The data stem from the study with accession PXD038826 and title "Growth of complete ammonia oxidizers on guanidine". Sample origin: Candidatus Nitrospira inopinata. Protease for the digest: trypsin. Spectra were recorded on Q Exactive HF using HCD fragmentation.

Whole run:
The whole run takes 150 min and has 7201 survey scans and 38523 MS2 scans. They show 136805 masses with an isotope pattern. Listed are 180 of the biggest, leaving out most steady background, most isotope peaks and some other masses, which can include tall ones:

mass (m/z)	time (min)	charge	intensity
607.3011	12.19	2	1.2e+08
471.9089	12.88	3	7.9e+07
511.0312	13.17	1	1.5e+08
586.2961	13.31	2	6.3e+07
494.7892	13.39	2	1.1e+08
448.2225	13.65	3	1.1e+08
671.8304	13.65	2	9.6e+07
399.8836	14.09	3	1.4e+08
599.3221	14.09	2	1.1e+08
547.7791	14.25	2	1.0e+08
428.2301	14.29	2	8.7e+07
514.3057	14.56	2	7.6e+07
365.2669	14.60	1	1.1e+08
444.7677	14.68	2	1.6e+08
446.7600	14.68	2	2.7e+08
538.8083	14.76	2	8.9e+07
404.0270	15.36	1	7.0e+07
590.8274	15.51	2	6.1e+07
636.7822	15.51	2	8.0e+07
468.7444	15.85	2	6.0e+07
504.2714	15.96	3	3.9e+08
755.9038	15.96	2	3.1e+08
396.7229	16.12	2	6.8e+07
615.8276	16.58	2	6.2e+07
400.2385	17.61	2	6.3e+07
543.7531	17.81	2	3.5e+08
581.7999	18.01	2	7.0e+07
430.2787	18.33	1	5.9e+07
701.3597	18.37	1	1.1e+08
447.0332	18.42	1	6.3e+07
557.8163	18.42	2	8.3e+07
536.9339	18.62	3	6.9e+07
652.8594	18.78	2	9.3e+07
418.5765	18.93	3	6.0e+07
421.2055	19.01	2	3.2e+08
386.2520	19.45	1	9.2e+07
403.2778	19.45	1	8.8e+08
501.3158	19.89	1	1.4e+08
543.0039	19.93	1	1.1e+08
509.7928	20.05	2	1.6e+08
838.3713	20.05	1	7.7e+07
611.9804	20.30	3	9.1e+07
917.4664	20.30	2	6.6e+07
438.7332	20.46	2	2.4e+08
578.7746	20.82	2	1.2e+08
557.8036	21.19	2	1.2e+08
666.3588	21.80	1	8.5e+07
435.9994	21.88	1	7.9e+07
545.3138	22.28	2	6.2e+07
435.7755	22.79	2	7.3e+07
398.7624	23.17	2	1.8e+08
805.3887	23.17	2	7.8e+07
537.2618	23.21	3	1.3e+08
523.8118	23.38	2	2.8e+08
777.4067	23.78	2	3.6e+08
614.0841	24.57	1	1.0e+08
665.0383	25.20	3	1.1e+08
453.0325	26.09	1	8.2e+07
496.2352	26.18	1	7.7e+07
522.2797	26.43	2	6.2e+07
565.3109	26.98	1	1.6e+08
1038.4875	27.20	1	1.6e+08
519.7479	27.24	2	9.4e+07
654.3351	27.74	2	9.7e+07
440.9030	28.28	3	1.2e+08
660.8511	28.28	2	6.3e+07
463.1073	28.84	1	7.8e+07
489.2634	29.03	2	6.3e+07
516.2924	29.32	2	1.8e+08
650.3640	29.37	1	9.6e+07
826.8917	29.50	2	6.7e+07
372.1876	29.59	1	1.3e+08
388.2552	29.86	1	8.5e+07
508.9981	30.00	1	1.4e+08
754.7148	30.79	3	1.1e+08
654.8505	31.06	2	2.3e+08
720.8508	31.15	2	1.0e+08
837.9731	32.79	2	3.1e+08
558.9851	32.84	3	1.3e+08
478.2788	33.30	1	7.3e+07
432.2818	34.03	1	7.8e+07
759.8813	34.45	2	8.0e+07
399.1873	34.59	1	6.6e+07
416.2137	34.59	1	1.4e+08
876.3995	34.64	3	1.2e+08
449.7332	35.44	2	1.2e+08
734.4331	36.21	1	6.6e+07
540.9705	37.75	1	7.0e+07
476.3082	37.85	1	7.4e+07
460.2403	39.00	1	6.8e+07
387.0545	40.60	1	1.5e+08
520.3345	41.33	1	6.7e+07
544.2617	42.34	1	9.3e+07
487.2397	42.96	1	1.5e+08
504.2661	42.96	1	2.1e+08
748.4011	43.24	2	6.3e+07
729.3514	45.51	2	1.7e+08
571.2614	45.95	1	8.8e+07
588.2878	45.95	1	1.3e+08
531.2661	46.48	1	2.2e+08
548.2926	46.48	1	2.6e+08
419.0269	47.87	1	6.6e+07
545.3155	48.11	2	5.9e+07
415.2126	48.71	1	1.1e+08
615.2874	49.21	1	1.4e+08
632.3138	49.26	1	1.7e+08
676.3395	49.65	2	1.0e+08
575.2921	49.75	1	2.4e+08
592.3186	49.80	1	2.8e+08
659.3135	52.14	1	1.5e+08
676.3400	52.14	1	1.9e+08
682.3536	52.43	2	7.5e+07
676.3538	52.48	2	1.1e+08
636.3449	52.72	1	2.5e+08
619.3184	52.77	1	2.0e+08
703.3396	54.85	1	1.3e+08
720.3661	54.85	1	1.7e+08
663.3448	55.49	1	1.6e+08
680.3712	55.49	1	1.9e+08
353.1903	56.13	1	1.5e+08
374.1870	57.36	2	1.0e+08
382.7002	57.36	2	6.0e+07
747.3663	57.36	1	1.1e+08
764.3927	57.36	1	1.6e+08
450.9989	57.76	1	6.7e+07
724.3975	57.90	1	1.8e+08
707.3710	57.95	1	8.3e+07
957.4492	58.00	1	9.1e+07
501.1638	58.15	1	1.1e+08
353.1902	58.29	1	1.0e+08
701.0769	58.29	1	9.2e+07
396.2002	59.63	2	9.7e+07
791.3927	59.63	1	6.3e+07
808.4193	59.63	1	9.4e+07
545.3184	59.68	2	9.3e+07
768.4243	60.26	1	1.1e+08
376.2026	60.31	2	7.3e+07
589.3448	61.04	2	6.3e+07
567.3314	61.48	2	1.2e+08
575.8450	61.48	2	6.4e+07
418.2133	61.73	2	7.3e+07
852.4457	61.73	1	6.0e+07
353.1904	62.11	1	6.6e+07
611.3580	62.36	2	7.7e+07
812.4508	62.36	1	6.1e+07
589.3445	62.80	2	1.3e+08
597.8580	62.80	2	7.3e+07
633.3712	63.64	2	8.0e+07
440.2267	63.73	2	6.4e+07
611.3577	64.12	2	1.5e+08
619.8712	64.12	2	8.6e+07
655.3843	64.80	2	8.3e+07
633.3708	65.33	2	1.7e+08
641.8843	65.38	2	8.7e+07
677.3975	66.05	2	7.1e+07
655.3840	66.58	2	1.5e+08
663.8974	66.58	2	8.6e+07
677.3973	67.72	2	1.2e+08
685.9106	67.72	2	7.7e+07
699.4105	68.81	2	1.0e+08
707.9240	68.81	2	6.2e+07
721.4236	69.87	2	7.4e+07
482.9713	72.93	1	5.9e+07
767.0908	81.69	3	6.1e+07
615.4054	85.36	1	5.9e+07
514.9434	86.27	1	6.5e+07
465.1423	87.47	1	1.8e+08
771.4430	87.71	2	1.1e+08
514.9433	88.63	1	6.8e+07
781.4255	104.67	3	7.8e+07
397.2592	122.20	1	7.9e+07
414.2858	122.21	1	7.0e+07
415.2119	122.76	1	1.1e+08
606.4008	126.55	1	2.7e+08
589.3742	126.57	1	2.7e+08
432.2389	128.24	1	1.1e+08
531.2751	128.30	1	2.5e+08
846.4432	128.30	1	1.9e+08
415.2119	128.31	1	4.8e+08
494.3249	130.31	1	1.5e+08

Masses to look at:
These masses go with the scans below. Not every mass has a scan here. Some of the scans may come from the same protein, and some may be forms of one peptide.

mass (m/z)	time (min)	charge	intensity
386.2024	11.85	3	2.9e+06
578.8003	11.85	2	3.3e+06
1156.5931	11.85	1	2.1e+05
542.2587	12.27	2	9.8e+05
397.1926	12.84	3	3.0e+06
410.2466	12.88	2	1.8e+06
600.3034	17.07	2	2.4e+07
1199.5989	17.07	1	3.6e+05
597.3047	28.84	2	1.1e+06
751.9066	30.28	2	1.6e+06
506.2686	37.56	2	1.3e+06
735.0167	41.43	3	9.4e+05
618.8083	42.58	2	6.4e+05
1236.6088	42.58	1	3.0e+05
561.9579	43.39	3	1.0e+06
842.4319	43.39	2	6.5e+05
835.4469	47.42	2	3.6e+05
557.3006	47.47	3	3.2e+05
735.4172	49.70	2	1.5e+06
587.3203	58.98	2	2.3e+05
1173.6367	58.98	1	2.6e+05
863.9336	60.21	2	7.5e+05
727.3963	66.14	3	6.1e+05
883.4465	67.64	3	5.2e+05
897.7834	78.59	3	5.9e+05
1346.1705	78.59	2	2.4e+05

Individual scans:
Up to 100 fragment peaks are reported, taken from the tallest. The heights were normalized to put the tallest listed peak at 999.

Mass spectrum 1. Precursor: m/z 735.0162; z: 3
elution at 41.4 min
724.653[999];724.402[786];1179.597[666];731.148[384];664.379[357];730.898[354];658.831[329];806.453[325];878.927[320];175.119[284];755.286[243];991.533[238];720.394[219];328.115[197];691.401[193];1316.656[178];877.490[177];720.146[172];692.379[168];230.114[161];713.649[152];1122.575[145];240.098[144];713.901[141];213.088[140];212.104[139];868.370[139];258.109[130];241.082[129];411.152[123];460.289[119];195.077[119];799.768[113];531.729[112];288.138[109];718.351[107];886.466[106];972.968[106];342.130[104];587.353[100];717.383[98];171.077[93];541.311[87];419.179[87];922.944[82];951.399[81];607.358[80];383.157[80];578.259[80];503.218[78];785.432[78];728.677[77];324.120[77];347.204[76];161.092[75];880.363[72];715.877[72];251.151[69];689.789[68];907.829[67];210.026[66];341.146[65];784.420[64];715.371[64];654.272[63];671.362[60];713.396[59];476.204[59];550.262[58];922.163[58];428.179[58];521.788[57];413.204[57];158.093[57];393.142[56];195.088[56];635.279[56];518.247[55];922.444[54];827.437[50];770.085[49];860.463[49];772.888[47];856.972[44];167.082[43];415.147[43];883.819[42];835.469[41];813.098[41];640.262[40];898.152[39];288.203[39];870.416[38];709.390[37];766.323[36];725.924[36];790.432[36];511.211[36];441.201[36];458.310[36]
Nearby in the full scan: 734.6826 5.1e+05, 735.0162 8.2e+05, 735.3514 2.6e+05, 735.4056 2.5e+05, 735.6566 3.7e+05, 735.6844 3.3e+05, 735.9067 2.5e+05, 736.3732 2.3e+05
Sequence: QETSPDDIHGMNAAAGFLTAR picked at isotope +1
Estimated confidence: secure
Source protein: Pyruvate, phosphate dikinase (ppdK, A0A0S4KV12, Candidatus Nitrospira)
Fragment annotation:
mz,ion
175.119,y1
347.204,y3
460.289,y4
607.358,y5
664.379,y6
806.453,y8
877.490,y9
991.533,y10
1122.575,y11
1179.597,y12
1316.656,y13
658.831,y13(2+)
715.371,y14(2+)
772.888,y15(2+)
878.927,y17(2+)
922.444,y18(2+)
972.968,y19(2+)
258.109,b2
158.093,y1-NH3
860.463,y9-NH3
870.416,y17-NH3(2+)
240.098,b2-H2O
241.082,b2-NH3
341.146,b3-H2O
342.130,b3-NH3
428.179,b4-H2O
640.262,b6-H2O
755.286,b7-H2O
868.370,b8-H2O
503.218,b9-H2O(2+)
531.729,b10-H2O(2+)
654.272,b12-H2O(2+)
689.789,b13-H2O(2+)
230.114,a2
728.677,p-H2O(3+)
195.088,int HG
213.088,int PD
251.151,int IH
328.115,int PDD
415.147,int SPDD
441.201,int PDDI
578.259,int PDDIH
635.279,int PDDIHG
715.877,y14(2+) M+1
922.944,y18(2+) M+1

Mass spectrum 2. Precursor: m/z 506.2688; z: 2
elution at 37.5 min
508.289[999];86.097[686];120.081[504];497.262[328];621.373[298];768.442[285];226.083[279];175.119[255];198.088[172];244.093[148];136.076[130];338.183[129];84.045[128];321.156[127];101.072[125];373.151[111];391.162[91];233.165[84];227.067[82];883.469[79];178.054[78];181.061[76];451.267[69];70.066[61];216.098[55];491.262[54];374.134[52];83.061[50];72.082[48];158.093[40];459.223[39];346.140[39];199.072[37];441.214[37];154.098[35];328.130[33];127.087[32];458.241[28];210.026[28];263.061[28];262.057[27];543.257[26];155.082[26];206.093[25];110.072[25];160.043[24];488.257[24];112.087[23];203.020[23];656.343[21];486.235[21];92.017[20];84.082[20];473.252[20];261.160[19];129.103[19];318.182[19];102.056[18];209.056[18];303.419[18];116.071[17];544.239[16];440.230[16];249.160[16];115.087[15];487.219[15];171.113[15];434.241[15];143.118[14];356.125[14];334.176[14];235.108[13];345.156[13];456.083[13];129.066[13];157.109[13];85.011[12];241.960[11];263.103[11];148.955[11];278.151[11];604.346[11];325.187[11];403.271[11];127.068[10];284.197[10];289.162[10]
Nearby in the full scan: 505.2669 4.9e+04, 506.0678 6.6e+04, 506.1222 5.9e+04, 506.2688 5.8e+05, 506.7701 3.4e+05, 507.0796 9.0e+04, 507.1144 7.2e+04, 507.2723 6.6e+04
Sequence: QDFIGLYR
Estimated confidence: secure
Source protein: Pyruvate, phosphate dikinase (ppdK, A0A0S4KV12, Candidatus Nitrospira)
Fragment annotation:
mz,ion
175.119,y1
338.183,y2
451.267,y3
508.289,y4
621.373,y5
768.442,y6
883.469,y7
244.093,b2
391.162,b3
157.109,y1-H2O
158.093,y1-NH3
321.156,y2-NH3
434.241,y3-NH3
491.262,y4-NH3
604.346,y5-NH3
226.083,b2-H2O
227.067,b2-NH3
373.151,b3-H2O
374.134,b3-NH3
486.235,b4-H2O
487.219,b4-NH3
543.257,b5-H2O
544.239,b5-NH3
656.343,b6-H2O
101.072,a1
216.098,a2
497.262,p-H2O(2+)
143.118,int IG-CO
171.113,int IG
233.165,int FI-CO
235.108,int DF-CO
261.160,int FI
263.103,int DF
284.197,int IGL
318.182,int FIG
334.176,int GLY
84.045,imm Q-NH3
86.097,imm L/I
112.087,imm R-NH3
120.081,imm F
136.076,imm Y

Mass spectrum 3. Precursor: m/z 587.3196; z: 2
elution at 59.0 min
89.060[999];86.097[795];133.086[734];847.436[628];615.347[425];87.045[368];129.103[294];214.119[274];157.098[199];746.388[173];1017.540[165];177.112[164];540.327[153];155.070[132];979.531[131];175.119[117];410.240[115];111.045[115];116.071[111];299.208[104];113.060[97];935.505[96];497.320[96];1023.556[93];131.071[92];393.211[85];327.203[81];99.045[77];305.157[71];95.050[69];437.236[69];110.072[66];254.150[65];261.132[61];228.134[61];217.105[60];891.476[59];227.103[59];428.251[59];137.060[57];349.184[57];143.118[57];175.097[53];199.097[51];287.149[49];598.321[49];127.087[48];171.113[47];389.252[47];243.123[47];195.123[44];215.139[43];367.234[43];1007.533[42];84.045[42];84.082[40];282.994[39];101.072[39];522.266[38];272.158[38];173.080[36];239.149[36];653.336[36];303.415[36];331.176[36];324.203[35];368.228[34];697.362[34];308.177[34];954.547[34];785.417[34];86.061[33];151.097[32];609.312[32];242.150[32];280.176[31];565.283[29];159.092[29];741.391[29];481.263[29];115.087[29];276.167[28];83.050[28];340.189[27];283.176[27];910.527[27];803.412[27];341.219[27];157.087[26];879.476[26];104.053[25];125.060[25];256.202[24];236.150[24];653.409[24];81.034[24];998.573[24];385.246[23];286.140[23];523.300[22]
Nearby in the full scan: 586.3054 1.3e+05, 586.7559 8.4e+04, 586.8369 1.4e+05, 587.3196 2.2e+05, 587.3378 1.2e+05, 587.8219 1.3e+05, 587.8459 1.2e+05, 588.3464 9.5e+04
Sequence: (carb)-LGITMPEITR
Estimated confidence: probable
Source protein: Pyruvate, phosphate dikinase (ppdK, A0A0S4KV12, Candidatus Nitrospira)
Fragment annotation:
mz,ion
175.119,y1
276.167,y2
389.252,y3
615.347,y5
308.177,y5(2+)
746.388,y6
847.436,y7
1017.540,y9
157.098,b1
214.119,b2
327.203,b3
428.251,b4
598.321,y5-NH3
410.240,b4-H2O
129.103,a1
299.208,a3
340.189,int PEI
84.045,imm E-H2O
86.097,imm L/I
104.053,imm M

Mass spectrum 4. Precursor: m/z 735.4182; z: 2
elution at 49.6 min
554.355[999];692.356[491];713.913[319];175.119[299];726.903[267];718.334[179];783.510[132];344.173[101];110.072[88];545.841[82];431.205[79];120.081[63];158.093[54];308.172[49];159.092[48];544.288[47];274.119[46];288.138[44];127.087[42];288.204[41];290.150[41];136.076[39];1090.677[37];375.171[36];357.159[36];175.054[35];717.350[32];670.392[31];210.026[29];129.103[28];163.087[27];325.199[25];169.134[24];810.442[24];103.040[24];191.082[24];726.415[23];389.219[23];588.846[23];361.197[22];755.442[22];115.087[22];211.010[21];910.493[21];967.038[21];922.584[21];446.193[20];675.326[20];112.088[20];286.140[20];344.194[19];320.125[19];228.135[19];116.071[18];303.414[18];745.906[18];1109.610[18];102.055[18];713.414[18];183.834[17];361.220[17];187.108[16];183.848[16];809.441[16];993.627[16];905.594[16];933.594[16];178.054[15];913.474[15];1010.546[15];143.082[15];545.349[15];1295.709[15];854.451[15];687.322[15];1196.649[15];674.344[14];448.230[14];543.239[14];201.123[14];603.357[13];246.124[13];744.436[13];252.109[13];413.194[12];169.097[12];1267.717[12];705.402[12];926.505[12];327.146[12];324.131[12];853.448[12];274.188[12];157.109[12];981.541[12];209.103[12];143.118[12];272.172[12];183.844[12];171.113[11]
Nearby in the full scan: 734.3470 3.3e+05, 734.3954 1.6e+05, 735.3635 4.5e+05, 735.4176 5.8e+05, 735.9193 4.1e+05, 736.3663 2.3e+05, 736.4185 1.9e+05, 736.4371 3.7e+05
Sequence: (carb)-FGDPARPLLVSVR
Estimated confidence: probable
Source protein: Pyruvate, phosphate dikinase (ppdK, A0A0S4KV12, Candidatus Nitrospira)
Fragment annotation:
mz,ion
175.119,y1
274.188,y2
361.220,y3
783.510,y7
554.355,y10(2+)
191.082,b1
687.322,b6
1010.546,b9
1109.610,b10
1196.649,b11
1295.709,b12
157.109,y1-H2O
158.093,y1-NH3
344.194,y3-NH3
922.584,y8-NH3
993.627,y9-NH3
1090.677,y10-NH3
545.349,y10-H2O(2+)
545.841,y10-NH3(2+)
603.357,y11-NH3(2+)
163.087,a1
1267.717,a12
726.415,p-H2O(2+)
726.903,p-NH3(2+)
169.097,int PA
187.108,int VS
325.199,int PAR
112.088,imm R-NH3
120.081,imm F

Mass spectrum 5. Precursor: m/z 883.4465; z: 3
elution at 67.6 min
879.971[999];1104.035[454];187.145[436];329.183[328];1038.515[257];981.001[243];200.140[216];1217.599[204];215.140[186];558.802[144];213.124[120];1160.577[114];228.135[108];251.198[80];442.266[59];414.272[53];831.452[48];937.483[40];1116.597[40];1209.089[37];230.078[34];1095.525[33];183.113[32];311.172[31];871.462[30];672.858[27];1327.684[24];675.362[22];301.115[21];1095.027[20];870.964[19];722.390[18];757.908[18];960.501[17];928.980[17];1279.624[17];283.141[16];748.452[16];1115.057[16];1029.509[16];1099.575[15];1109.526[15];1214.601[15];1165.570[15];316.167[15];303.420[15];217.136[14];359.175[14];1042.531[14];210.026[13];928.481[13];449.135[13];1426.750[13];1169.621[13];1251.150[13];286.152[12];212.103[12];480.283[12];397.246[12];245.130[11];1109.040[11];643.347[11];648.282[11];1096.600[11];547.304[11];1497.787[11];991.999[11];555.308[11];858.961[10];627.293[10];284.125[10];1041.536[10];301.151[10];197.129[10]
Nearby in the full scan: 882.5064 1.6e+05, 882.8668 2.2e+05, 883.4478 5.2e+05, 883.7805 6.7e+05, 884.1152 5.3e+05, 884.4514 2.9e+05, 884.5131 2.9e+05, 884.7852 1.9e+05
Sequence: TINIMDSDPFAVLDREGVGALMQR
Estimated confidence: secure
Source protein: Pyruvate, phosphate dikinase (ppdK, A0A0S4KV12, Candidatus Nitrospira)
Fragment annotation:
mz,ion
547.304,y4
675.362,y6
831.452,y8
960.501,y9
1116.597,y10
558.802,y10(2+)
672.858,y12(2+)
722.390,y13(2+)
757.908,y14(2+)
879.971,y16(2+)
937.483,y17(2+)
981.001,y18(2+)
1038.515,y19(2+)
1104.035,y20(2+)
1160.577,y21(2+)
1217.599,y22(2+)
215.140,b2
329.183,b3
442.266,b4
286.152,y2-NH3
1099.575,y10-NH3
1214.601,y11-NH3
1327.684,y12-NH3
1426.750,y13-NH3
1497.787,y14-NH3
870.964,y16-H2O(2+)
871.462,y16-NH3(2+)
928.481,y17-H2O(2+)
928.980,y17-NH3(2+)
1029.509,y19-H2O(2+)
1095.027,y20-H2O(2+)
1095.525,y20-NH3(2+)
1209.089,y22-NH3(2+)
197.129,b2-H2O
311.172,b3-H2O
187.145,a2
414.272,a4
200.140,int IN-CO
217.136,int IM-CO
228.135,int IN
245.130,int IM
316.167,int PFA
359.175,int NIM
449.135,int MDSD
643.347,int PFAVLD

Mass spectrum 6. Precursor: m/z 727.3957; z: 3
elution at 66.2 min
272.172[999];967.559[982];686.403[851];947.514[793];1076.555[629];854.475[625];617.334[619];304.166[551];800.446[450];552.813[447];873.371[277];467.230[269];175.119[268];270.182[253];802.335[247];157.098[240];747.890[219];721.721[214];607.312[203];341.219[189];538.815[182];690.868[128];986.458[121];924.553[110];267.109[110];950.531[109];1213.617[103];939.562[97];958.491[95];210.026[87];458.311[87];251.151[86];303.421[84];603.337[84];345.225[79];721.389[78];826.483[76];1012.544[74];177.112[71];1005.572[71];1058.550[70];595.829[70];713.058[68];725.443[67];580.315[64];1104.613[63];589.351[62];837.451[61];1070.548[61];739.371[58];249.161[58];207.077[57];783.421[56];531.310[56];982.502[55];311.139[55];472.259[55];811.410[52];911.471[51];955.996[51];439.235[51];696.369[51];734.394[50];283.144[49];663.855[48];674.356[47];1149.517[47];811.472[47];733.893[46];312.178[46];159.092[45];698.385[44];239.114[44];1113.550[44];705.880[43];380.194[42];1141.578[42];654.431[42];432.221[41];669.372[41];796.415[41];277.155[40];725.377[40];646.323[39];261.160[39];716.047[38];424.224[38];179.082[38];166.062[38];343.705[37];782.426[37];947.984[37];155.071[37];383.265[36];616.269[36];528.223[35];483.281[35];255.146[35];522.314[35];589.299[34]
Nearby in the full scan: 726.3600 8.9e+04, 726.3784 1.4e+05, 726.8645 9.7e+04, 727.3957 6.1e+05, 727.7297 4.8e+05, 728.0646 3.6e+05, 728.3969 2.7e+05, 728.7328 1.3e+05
Sequence: (carb)-LLARVEELHEFNPMLGLR
Estimated confidence: probable
Source protein: Pyruvate, phosphate dikinase (ppdK, A0A0S4KV12, Candidatus Nitrospira)
Fragment annotation:
mz,ion
175.119,y1
345.225,y3
458.311,y4
589.351,y5
686.403,y6
343.705,y6(2+)
800.446,y7
947.514,y8
1076.555,y9
1213.617,y10
607.312,y10(2+)
663.855,y11(2+)
955.996,y16(2+)
1012.544,y17(2+)
157.098,b1
270.182,b2
341.219,b3
249.161,b4(2+)
854.475,b7
967.559,b8
1104.613,b9
552.813,b9(2+)
617.334,b10(2+)
690.868,b11(2+)
747.890,b12(2+)
796.415,b13(2+)
669.372,y6-NH3
783.421,y7-NH3
1058.550,y9-H2O
911.471,y15-H2O(2+)
837.451,b7-NH3
950.531,b8-NH3
739.371,b12-NH3(2+)
826.483,a7
939.562,a8
721.389,p-H2O(3+)
721.721,p-NH3(3+)
239.114,int HE-CO
251.151,int LH
267.109,int HE
380.194,int ELH
528.223,int HEFN

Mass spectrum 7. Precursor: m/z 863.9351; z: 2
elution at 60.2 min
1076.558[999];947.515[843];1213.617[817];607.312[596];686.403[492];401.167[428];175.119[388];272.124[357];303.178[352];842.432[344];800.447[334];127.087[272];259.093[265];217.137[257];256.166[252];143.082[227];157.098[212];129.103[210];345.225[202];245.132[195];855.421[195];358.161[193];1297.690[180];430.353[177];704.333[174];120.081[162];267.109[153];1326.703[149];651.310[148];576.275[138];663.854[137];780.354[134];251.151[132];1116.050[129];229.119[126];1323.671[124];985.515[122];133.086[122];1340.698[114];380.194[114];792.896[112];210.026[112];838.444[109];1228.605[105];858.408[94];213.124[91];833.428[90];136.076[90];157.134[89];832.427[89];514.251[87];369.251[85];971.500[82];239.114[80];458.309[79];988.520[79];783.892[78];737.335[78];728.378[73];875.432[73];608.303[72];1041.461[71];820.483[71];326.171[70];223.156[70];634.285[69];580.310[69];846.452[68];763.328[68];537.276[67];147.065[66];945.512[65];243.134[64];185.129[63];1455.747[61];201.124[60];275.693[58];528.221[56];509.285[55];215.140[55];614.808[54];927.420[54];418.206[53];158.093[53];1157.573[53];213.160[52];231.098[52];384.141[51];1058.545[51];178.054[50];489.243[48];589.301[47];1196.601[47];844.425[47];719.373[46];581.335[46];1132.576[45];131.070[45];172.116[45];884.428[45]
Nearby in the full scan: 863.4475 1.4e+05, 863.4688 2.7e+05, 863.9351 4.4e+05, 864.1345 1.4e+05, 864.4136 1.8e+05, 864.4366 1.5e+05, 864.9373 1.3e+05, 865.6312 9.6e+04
Relative to scan 6, this peptide measures about 453.31 Da lighter. Recurring here: that scan's y4, y6, y7, y8, y9, y10, y10(2+) and y11(2+). Shifted by that mass: that scan's b7 to 401.167 (b3 here), b8 to 514.251 (b4 here), b9 to 651.310 (b5 here).
Sequence: (carb)-VEELHEFNPMLGLR
Estimated confidence: probable
Source protein: Pyruvate, phosphate dikinase (ppdK, A0A0S4KV12, Candidatus Nitrospira)
Fragment annotation:
mz,ion
175.119,y1
345.225,y3
458.309,y4
686.403,y6
800.447,y7
947.515,y8
1076.558,y9
1213.617,y10
607.312,y10(2+)
1326.703,y11
663.854,y11(2+)
1455.747,y12
728.378,y12(2+)
792.896,y13(2+)
143.082,b1
272.124,b2
401.167,b3
514.251,b4
651.310,b5
780.354,b6
927.420,b7
1041.461,b8
158.093,y1-NH3
1058.545,y9-H2O
1196.601,y10-NH3
719.373,y12-H2O(2+)
783.892,y13-H2O(2+)
855.421,p-NH3(2+)
215.140,int EL-CO
217.137,int ML-CO
223.156,int LH-CO
231.098,int EE-CO
239.114,int HE-CO
243.134,int EL
245.132,int ML
251.151,int LH
259.093,int EE
267.109,int HE
380.194,int ELH
528.221,int HEFN
120.081,imm F

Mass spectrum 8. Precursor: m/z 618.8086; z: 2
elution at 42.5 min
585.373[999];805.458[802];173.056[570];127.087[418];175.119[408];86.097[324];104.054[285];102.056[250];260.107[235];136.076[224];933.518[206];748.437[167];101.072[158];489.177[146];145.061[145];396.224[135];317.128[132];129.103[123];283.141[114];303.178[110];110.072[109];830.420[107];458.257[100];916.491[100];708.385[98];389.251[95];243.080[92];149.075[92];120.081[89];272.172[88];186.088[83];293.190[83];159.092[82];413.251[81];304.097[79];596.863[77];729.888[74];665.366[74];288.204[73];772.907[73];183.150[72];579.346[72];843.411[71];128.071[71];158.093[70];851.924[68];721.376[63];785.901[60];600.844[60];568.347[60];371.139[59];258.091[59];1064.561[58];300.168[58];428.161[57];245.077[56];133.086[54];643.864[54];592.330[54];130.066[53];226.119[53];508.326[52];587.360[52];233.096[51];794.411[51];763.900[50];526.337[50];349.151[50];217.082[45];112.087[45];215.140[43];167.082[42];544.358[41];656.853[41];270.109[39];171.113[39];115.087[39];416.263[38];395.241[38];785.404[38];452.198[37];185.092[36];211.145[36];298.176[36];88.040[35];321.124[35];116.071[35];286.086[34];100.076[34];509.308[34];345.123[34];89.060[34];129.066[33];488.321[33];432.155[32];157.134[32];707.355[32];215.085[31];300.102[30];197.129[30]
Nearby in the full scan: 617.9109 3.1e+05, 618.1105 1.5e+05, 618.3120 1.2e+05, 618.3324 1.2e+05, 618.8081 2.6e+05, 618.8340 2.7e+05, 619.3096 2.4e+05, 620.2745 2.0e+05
Sequence: (carb)-EMQGYPVTIR
Estimated confidence: probable
Source protein: Pyruvate, phosphate dikinase (ppdK, A0A0S4KV12, Candidatus Nitrospira)
Fragment annotation:
mz,ion
175.119,y1
288.204,y2
389.251,y3
488.321,y4
585.373,y5
293.190,y5(2+)
748.437,y6
805.458,y7
933.518,y8
1064.561,y9
173.056,b1
304.097,b2
432.155,b3
489.177,b4
158.093,y1-NH3
568.347,y5-NH3
916.491,y8-NH3
458.257,y8-H2O(2+)
286.086,b2-H2O
145.061,a1
186.088,int QG
197.129,int PV
215.140,int TI
260.107,int MQ
298.176,int PVT
317.128,int MQG
349.151,int QGY
86.097,imm L/I
101.072,imm Q
102.056,imm E
104.054,imm M
112.087,imm R-NH3
136.076,imm Y

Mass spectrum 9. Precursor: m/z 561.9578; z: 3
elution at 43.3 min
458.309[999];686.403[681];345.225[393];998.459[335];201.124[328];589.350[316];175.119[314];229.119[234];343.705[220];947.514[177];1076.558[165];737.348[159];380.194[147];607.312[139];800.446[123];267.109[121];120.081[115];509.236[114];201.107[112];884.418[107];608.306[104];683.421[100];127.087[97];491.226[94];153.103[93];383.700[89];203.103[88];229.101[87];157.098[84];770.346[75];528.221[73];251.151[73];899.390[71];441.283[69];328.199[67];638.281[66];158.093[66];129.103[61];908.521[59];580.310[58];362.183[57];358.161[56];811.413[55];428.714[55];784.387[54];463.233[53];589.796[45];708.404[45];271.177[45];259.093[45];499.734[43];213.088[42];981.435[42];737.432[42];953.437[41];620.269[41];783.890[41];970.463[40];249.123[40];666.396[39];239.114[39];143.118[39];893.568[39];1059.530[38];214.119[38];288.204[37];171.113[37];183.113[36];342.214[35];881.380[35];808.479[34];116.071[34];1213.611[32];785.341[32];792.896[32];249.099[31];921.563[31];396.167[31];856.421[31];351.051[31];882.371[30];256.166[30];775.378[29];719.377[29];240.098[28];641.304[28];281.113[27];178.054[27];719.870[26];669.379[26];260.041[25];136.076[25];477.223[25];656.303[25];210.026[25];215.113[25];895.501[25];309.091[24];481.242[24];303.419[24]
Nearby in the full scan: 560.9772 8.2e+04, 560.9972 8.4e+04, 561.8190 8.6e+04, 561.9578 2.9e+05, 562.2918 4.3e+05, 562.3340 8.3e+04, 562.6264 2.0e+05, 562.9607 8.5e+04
Compared with scan 7, this peptide measures about 43.00 Da lighter. Recurring here: that scan's y4, y6, y7, y8, y9, y10, y10(2+) and y13(2+). Shifted by that mass: that scan's b2 to 229.119, b3 to 358.161, b5 to 608.306, b6 to 737.348, b7 to 884.418.
Sequence: VEELHEFNPMLGLR
Estimated confidence: secure
Source protein: Pyruvate, phosphate dikinase (ppdK, A0A0S4KV12, Candidatus Nitrospira)
Fragment annotation:
mz,ion
175.119,y1
288.204,y2
345.225,y3
458.309,y4
589.350,y5
686.403,y6
343.705,y6(2+)
800.446,y7
947.514,y8
1076.558,y9
1213.611,y10
607.312,y10(2+)
792.896,y13(2+)
229.119,b2
358.161,b3
608.306,b5
737.348,b6
884.418,b7
998.459,b8
499.734,b8(2+)
158.093,y1-NH3
271.177,y2-NH3
328.199,y3-NH3
441.283,y4-NH3
669.379,y6-NH3
1059.530,y9-NH3
719.377,y12-H2O(2+)
783.890,y13-H2O(2+)
784.387,y13-NH3(2+)
981.435,b8-NH3
201.124,a2
580.310,a5
856.421,a7
970.463,a8
143.118,int LG-CO
171.113,int LG
201.107,int PM-CO
229.101,int PM
239.114,int HE-CO
249.099,int HE-H2O
251.151,int LH
259.093,int EE
267.109,int HE
362.183,int ELH-H2O
380.194,int ELH
509.236,int EELH
528.221,int HEFN
120.081,imm F

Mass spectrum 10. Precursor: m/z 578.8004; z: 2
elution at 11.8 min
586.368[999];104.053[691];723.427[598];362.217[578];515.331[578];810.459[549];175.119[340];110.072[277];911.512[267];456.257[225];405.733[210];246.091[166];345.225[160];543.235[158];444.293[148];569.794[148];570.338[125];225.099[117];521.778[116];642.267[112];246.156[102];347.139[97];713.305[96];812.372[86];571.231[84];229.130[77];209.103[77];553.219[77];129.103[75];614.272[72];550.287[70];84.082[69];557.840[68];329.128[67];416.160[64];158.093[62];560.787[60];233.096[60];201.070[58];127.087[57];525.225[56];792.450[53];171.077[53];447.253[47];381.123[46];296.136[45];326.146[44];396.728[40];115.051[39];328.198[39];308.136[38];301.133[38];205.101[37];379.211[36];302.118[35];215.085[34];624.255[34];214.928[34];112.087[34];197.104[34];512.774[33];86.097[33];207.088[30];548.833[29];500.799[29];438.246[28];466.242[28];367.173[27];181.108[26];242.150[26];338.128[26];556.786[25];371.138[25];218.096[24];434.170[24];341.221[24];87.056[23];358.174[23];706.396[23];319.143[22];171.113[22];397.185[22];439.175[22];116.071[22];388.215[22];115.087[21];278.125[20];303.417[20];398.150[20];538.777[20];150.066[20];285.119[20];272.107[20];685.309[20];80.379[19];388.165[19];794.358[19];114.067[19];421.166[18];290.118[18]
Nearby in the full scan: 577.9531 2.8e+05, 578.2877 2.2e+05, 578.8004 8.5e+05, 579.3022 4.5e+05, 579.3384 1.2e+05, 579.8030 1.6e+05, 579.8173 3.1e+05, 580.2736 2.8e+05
Sequence: GGMTSHAAVVAR
Estimated confidence: secure
Source protein: Pyruvate, phosphate dikinase (ppdK, A0A0S4KV12, Candidatus Nitrospira)
Fragment annotation:
mz,ion
175.119,y1
246.156,y2
345.225,y3
444.293,y4
515.331,y5
586.368,y6
723.427,y7
362.217,y7(2+)
810.459,y8
405.733,y8(2+)
911.512,y9
456.257,y9(2+)
521.778,y10(2+)
550.287,y11(2+)
115.051,b2
246.091,b3
347.139,b4
434.170,b5
571.231,b6
642.267,b7
713.305,b8
812.372,b9
158.093,y1-NH3
229.130,y2-NH3
328.198,y3-NH3
706.396,y7-NH3
792.450,y8-H2O
396.728,y8-H2O(2+)
447.253,y9-H2O(2+)
512.774,y10-H2O(2+)
329.128,b4-H2O
416.160,b5-H2O
553.219,b6-H2O
624.255,b7-H2O
794.358,b9-H2O
87.056,a2
218.096,a3
319.143,a4
543.235,a6
614.272,a7
685.309,a8
569.794,p-H2O(2+)
171.113,int AV
181.108,int HA-CO
197.104,int SH-CO
205.101,int MT-CO
207.088,int SH-H2O
209.103,int HA
215.085,int MT-H2O
225.099,int SH
233.096,int MT
242.150,int AAV
272.107,int GMT-H2O
278.125,int SHA-H2O
290.118,int GMT
296.136,int SHA
308.136,int TSH-H2O
326.146,int TSH
341.221,int AAVV
367.173,int SHAA
379.211,int HAAV
397.185,int TSHA
104.053,imm M
110.072,imm H
112.087,imm R-NH3

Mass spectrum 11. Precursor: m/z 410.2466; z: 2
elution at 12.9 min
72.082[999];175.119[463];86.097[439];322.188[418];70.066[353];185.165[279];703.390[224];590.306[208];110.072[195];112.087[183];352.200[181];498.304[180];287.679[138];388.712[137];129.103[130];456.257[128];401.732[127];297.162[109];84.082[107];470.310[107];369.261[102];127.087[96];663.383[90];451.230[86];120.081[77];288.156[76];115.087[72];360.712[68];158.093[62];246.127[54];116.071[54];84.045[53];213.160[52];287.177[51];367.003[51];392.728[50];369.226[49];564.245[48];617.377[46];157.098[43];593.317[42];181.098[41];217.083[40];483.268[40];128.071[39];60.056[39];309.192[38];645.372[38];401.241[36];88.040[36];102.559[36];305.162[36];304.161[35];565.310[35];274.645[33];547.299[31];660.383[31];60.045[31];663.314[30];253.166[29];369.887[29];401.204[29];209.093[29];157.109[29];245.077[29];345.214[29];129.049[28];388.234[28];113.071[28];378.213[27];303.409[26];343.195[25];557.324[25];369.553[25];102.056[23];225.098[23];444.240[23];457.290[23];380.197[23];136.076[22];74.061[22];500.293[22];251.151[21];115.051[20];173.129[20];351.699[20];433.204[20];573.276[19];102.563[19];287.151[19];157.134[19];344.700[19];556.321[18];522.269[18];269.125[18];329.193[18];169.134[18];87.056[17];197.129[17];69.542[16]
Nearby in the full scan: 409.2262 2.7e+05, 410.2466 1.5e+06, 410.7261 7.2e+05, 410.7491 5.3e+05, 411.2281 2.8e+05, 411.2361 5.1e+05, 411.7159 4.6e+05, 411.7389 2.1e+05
Sequence: (carb)-IGGKVFR
Estimated confidence: favoured
Source protein: Pyruvate, phosphate dikinase (ppdK, A0A0S4KV12, Candidatus Nitrospira), if the peptide is right
Fragment annotation:
mz,ion
175.119,y1
322.188,y2
157.098,b1
498.304,b5
645.372,b6
157.109,y1-H2O
158.093,y1-NH3
305.162,y2-NH3
129.103,a1
470.310,a5
617.377,a6
401.241,p-H2O(2+)
401.732,p-NH3(2+)
72.082,imm V
84.082,imm K-NH3
86.097,imm L/I
112.087,imm R-NH3
120.081,imm F

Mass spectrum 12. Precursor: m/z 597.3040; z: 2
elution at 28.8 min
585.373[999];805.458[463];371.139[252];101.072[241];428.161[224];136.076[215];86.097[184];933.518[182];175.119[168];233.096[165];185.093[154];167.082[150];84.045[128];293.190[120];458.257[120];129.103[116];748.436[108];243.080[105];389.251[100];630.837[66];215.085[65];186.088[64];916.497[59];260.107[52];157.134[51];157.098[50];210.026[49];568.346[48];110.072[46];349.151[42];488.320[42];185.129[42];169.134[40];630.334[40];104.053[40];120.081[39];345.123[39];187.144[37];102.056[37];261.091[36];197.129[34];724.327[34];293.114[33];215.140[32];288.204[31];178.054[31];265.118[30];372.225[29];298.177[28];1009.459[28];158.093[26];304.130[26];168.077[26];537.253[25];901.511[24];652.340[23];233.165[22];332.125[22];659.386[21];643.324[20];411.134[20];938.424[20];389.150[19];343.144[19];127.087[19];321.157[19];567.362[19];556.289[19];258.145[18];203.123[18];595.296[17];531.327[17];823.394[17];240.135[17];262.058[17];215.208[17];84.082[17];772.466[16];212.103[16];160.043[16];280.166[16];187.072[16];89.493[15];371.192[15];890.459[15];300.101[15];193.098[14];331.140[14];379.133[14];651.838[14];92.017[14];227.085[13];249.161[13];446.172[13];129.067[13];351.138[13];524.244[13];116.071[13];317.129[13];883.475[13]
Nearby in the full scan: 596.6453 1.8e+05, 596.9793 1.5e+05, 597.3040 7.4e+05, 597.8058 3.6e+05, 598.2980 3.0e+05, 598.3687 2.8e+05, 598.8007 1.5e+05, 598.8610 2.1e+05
Relative to scan 8, this peptide measures about 43.01 Da lighter. The peaks in common include that scan's y2, y3, y4, y5, y5(2+), y6, y7 and y8. Moved by the same mass: scan 8's b2 to 261.091, b3 to 389.150, b4 to 446.172.
Sequence: EMQGYPVTIR
Estimated confidence: secure
Source protein: Pyruvate, phosphate dikinase (ppdK, A0A0S4KV12, Candidatus Nitrospira)
Fragment annotation:
mz,ion
175.119,y1
288.204,y2
389.251,y3
488.320,y4
585.373,y5
293.190,y5(2+)
748.436,y6
805.458,y7
933.518,y8
261.091,b2
389.150,b3
446.172,b4
158.093,y1-NH3
372.225,y3-NH3
567.362,y5-H2O
568.346,y5-NH3
916.497,y8-NH3
458.257,y8-H2O(2+)
243.080,b2-H2O
371.139,b3-H2O
428.161,b4-H2O
102.056,a1
233.096,a2
169.134,int PV-CO
186.088,int QG
187.144,int TI-CO
197.129,int PV
215.140,int TI
260.107,int MQ
280.166,int PVT-H2O
298.177,int PVT
317.129,int MQG
349.151,int QGY
84.045,imm E-H2O
86.097,imm L/I
101.072,imm Q
104.053,imm M
136.076,imm Y

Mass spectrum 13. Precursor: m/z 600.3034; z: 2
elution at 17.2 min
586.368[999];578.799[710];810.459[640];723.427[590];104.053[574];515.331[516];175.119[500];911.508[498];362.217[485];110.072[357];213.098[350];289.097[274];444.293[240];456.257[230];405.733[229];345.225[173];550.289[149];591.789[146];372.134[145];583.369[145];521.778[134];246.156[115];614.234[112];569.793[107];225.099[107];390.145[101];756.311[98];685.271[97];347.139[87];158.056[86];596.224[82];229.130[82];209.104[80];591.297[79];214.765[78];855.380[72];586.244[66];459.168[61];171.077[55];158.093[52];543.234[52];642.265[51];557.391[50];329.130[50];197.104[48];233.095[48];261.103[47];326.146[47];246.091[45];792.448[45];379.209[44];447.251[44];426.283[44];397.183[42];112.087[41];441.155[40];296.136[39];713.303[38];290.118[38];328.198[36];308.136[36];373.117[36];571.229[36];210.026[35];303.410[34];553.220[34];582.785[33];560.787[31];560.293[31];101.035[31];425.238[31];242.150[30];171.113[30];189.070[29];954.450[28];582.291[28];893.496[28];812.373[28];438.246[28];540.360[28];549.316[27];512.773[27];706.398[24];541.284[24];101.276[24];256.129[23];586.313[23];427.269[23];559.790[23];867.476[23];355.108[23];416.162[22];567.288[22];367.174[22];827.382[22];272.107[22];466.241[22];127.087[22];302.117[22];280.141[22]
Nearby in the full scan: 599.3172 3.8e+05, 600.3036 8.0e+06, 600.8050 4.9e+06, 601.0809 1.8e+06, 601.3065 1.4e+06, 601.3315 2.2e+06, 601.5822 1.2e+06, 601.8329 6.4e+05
Compared with scan 10, the neutral mass is about 43.01 Da heavier. Shared peaks include that scan's y7, y7(2+), y8, y8(2+), y9, y9(2+), y10(2+) and y11(2+). Shifted by that mass: scan 10's b2 to 158.056, b3 to 289.097, b4 to 390.145, b6 to 614.234, b7 to 685.271.
Sequence: (carb)-GGMTSHAAVVAR
Estimated confidence: probable
Source protein: Pyruvate, phosphate dikinase (ppdK, A0A0S4KV12, Candidatus Nitrospira)
Fragment annotation:
mz,ion
175.119,y1
246.156,y2
345.225,y3
444.293,y4
515.331,y5
586.368,y6
723.427,y7
362.217,y7(2+)
810.459,y8
405.733,y8(2+)
911.508,y9
456.257,y9(2+)
521.778,y10(2+)
550.289,y11(2+)
101.035,b1
158.056,b2
289.097,b3
390.145,b4
614.234,b6
685.271,b7
756.311,b8
855.380,b9
954.450,b10
158.093,y1-NH3
229.130,y2-NH3
328.198,y3-NH3
426.283,y4-H2O
427.269,y4-NH3
706.398,y7-NH3
792.448,y8-H2O
893.496,y9-H2O
447.251,y9-H2O(2+)
512.773,y10-H2O(2+)
541.284,y11-H2O(2+)
372.134,b4-H2O
459.168,b5-H2O
596.224,b6-H2O
261.103,a3
586.244,a6
827.382,a9
591.297,p-H2O(2+)
591.789,p-NH3(2+)
171.113,int AV
189.070,int GM
197.104,int SH-CO
209.104,int HA
225.099,int SH
233.095,int MT
242.150,int AAV
272.107,int GMT-H2O
280.141,int HAA
290.118,int GMT
296.136,int SHA
308.136,int TSH-H2O
326.146,int TSH
367.174,int SHAA
379.209,int HAAV
397.183,int TSHA
104.053,imm M
110.072,imm H
112.087,imm R-NH3

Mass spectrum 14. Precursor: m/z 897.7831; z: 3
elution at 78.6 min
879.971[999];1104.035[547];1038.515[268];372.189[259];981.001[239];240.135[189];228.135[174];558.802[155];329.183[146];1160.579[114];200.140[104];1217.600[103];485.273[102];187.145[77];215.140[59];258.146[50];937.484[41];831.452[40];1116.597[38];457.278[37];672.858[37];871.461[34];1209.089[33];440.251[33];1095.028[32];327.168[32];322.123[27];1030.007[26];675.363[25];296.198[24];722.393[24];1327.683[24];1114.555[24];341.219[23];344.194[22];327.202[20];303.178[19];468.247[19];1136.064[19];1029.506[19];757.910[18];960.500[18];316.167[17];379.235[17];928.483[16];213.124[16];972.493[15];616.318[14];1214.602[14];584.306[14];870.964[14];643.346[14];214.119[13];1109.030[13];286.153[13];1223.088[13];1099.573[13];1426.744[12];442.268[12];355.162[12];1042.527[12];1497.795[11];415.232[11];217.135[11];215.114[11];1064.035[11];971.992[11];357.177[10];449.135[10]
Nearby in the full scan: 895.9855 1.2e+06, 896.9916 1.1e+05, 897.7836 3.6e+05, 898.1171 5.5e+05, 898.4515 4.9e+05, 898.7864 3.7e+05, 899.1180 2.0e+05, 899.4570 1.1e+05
Against scan 5, this peptide measures about 43.01 Da heavier. Shared peaks include that scan's y14(2+), y16(2+), y17(2+), y18(2+), y19(2+), y20(2+), y21(2+) and y22(2+). Moved by the same mass: scan 5's b2 to 258.146, b3 to 372.189, b4 to 485.273.
Sequence: (carb)-TINIMDSDPFAVLDREGVGALMQR
Estimated confidence: probable
Source protein: Pyruvate, phosphate dikinase (ppdK, A0A0S4KV12, Candidatus Nitrospira)
Fragment annotation:
mz,ion
303.178,y2
675.363,y6
831.452,y8
960.500,y9
1116.597,y10
558.802,y10(2+)
672.858,y12(2+)
722.393,y13(2+)
757.910,y14(2+)
879.971,y16(2+)
937.484,y17(2+)
981.001,y18(2+)
1038.515,y19(2+)
1104.035,y20(2+)
1160.579,y21(2+)
1217.600,y22(2+)
258.146,b2
372.189,b3
485.273,b4
616.318,b5
286.153,y2-NH3
1099.573,y10-NH3
1214.602,y11-NH3
1327.683,y12-NH3
1426.744,y13-NH3
1497.795,y14-NH3
870.964,y16-H2O(2+)
871.461,y16-NH3(2+)
928.483,y17-H2O(2+)
971.992,y18-H2O(2+)
972.493,y18-NH3(2+)
1029.506,y19-H2O(2+)
1030.007,y19-NH3(2+)
1095.028,y20-H2O(2+)
1209.089,y22-NH3(2+)
240.135,b2-H2O
355.162,b3-NH3
468.247,b4-NH3
344.194,a3
457.278,a4
200.140,int IN-CO
214.119,int GVG
228.135,int IN
316.167,int PFA
341.219,int INI
415.232,int PFAV
449.135,int MDSD
643.346,int PFAVLD

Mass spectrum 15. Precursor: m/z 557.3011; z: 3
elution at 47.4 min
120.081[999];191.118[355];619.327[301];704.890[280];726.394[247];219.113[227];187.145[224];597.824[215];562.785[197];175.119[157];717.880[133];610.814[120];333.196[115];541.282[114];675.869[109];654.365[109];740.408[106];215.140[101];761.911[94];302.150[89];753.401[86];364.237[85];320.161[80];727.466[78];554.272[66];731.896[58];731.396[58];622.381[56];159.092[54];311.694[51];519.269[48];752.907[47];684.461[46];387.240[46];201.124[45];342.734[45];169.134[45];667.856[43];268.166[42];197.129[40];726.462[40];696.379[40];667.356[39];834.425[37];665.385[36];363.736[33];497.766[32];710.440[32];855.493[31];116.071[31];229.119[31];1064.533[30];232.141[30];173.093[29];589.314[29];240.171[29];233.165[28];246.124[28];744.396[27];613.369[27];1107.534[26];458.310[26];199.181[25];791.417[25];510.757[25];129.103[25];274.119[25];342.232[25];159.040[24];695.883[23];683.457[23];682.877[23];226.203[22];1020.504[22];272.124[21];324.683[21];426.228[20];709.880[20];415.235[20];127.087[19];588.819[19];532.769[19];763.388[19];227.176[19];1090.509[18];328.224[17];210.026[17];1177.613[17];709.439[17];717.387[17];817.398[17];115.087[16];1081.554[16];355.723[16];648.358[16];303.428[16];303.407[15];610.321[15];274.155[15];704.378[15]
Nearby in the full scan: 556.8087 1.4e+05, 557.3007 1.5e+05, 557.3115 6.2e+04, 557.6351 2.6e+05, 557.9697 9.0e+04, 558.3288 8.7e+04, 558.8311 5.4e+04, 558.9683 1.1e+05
Sequence: FATILSWADK(carb)YRR
Estimated confidence: probable
Source protein: Pyruvate, phosphate dikinase (ppdK, A0A0S4KV12, Candidatus Nitrospira)
Fragment annotation:
mz,ion
175.119,y1
665.385,y4
333.196,y4(2+)
426.228,y6(2+)
519.269,y7(2+)
562.785,y8(2+)
619.327,y9(2+)
675.869,y10(2+)
726.394,y11(2+)
761.911,y12(2+)
219.113,b2
320.161,b3
648.358,y4-NH3
324.683,y4-NH3(2+)
763.388,y5-NH3
834.425,y6-NH3
1020.504,y7-NH3
510.757,y7-NH3(2+)
1107.534,y8-NH3
554.272,y8-NH3(2+)
610.321,y9-H2O(2+)
610.814,y9-NH3(2+)
667.356,y10-NH3(2+)
717.387,y11-H2O(2+)
717.880,y11-NH3(2+)
752.907,y12-H2O(2+)
753.401,y12-NH3(2+)
302.150,b3-H2O
415.235,b4-H2O
191.118,a2
173.093,int AT
187.145,int TI-CO
197.129,int TI-H2O
199.181,int IL-CO
201.124,int LS
215.140,int TI
227.176,int IL
246.124,int SW-CO
274.119,int SW
328.224,int TIL
120.081,imm F
159.092,imm W
667.856,y10-NH3(2+) M+1

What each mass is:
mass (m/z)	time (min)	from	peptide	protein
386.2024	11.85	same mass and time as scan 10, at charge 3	GGMTSHAAVVAR	ppdK
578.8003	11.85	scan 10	GGMTSHAAVVAR	ppdK
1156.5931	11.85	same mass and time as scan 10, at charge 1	GGMTSHAAVVAR	ppdK
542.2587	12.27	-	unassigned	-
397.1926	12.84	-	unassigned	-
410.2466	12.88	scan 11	(carb)-IGGKVFR (uncertain)	ppdK, if the peptide is right
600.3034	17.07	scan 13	(carb)-GGMTSHAAVVAR	ppdK
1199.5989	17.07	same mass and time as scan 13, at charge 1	(carb)-GGMTSHAAVVAR	ppdK
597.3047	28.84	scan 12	EMQGYPVTIR	ppdK
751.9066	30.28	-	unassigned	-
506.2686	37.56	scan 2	QDFIGLYR	ppdK
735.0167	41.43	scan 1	QETSPDDIHGMNAAAGFLTAR picked at isotope +1	ppdK
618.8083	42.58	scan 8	(carb)-EMQGYPVTIR	ppdK
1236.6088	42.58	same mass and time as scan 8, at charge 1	(carb)-EMQGYPVTIR	ppdK
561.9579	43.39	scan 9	VEELHEFNPMLGLR	ppdK
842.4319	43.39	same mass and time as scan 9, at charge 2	VEELHEFNPMLGLR	ppdK
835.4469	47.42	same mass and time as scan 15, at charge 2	FATILSWADK(carb)YRR	ppdK
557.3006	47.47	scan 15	FATILSWADK(carb)YRR	ppdK
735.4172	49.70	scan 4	(carb)-FGDPARPLLVSVR	ppdK
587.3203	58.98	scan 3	(carb)-LGITMPEITR	ppdK
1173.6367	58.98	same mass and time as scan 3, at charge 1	(carb)-LGITMPEITR	ppdK
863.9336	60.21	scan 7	(carb)-VEELHEFNPMLGLR	ppdK
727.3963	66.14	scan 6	(carb)-LLARVEELHEFNPMLGLR	ppdK
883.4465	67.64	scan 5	TINIMDSDPFAVLDREGVGALMQR	ppdK
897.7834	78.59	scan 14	(carb)-TINIMDSDPFAVLDREGVGALMQR	ppdK
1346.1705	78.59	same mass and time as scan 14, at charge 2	(carb)-TINIMDSDPFAVLDREGVGALMQR	ppdK

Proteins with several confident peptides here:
- Scans 1, 2, 3, 4, 5, 6, 7, 8, 9, 10, 12, 13, 14 and 15: 10 peptides of Pyruvate, phosphate dikinase (ppdK, A0A0S4KV12, Candidatus Nitrospira). These scans cover residues 85-97, 433-465, 538-550, 617-634, 673-690, 694-703 and 815-838 of its 922 residues. Scan 11 may belong here too.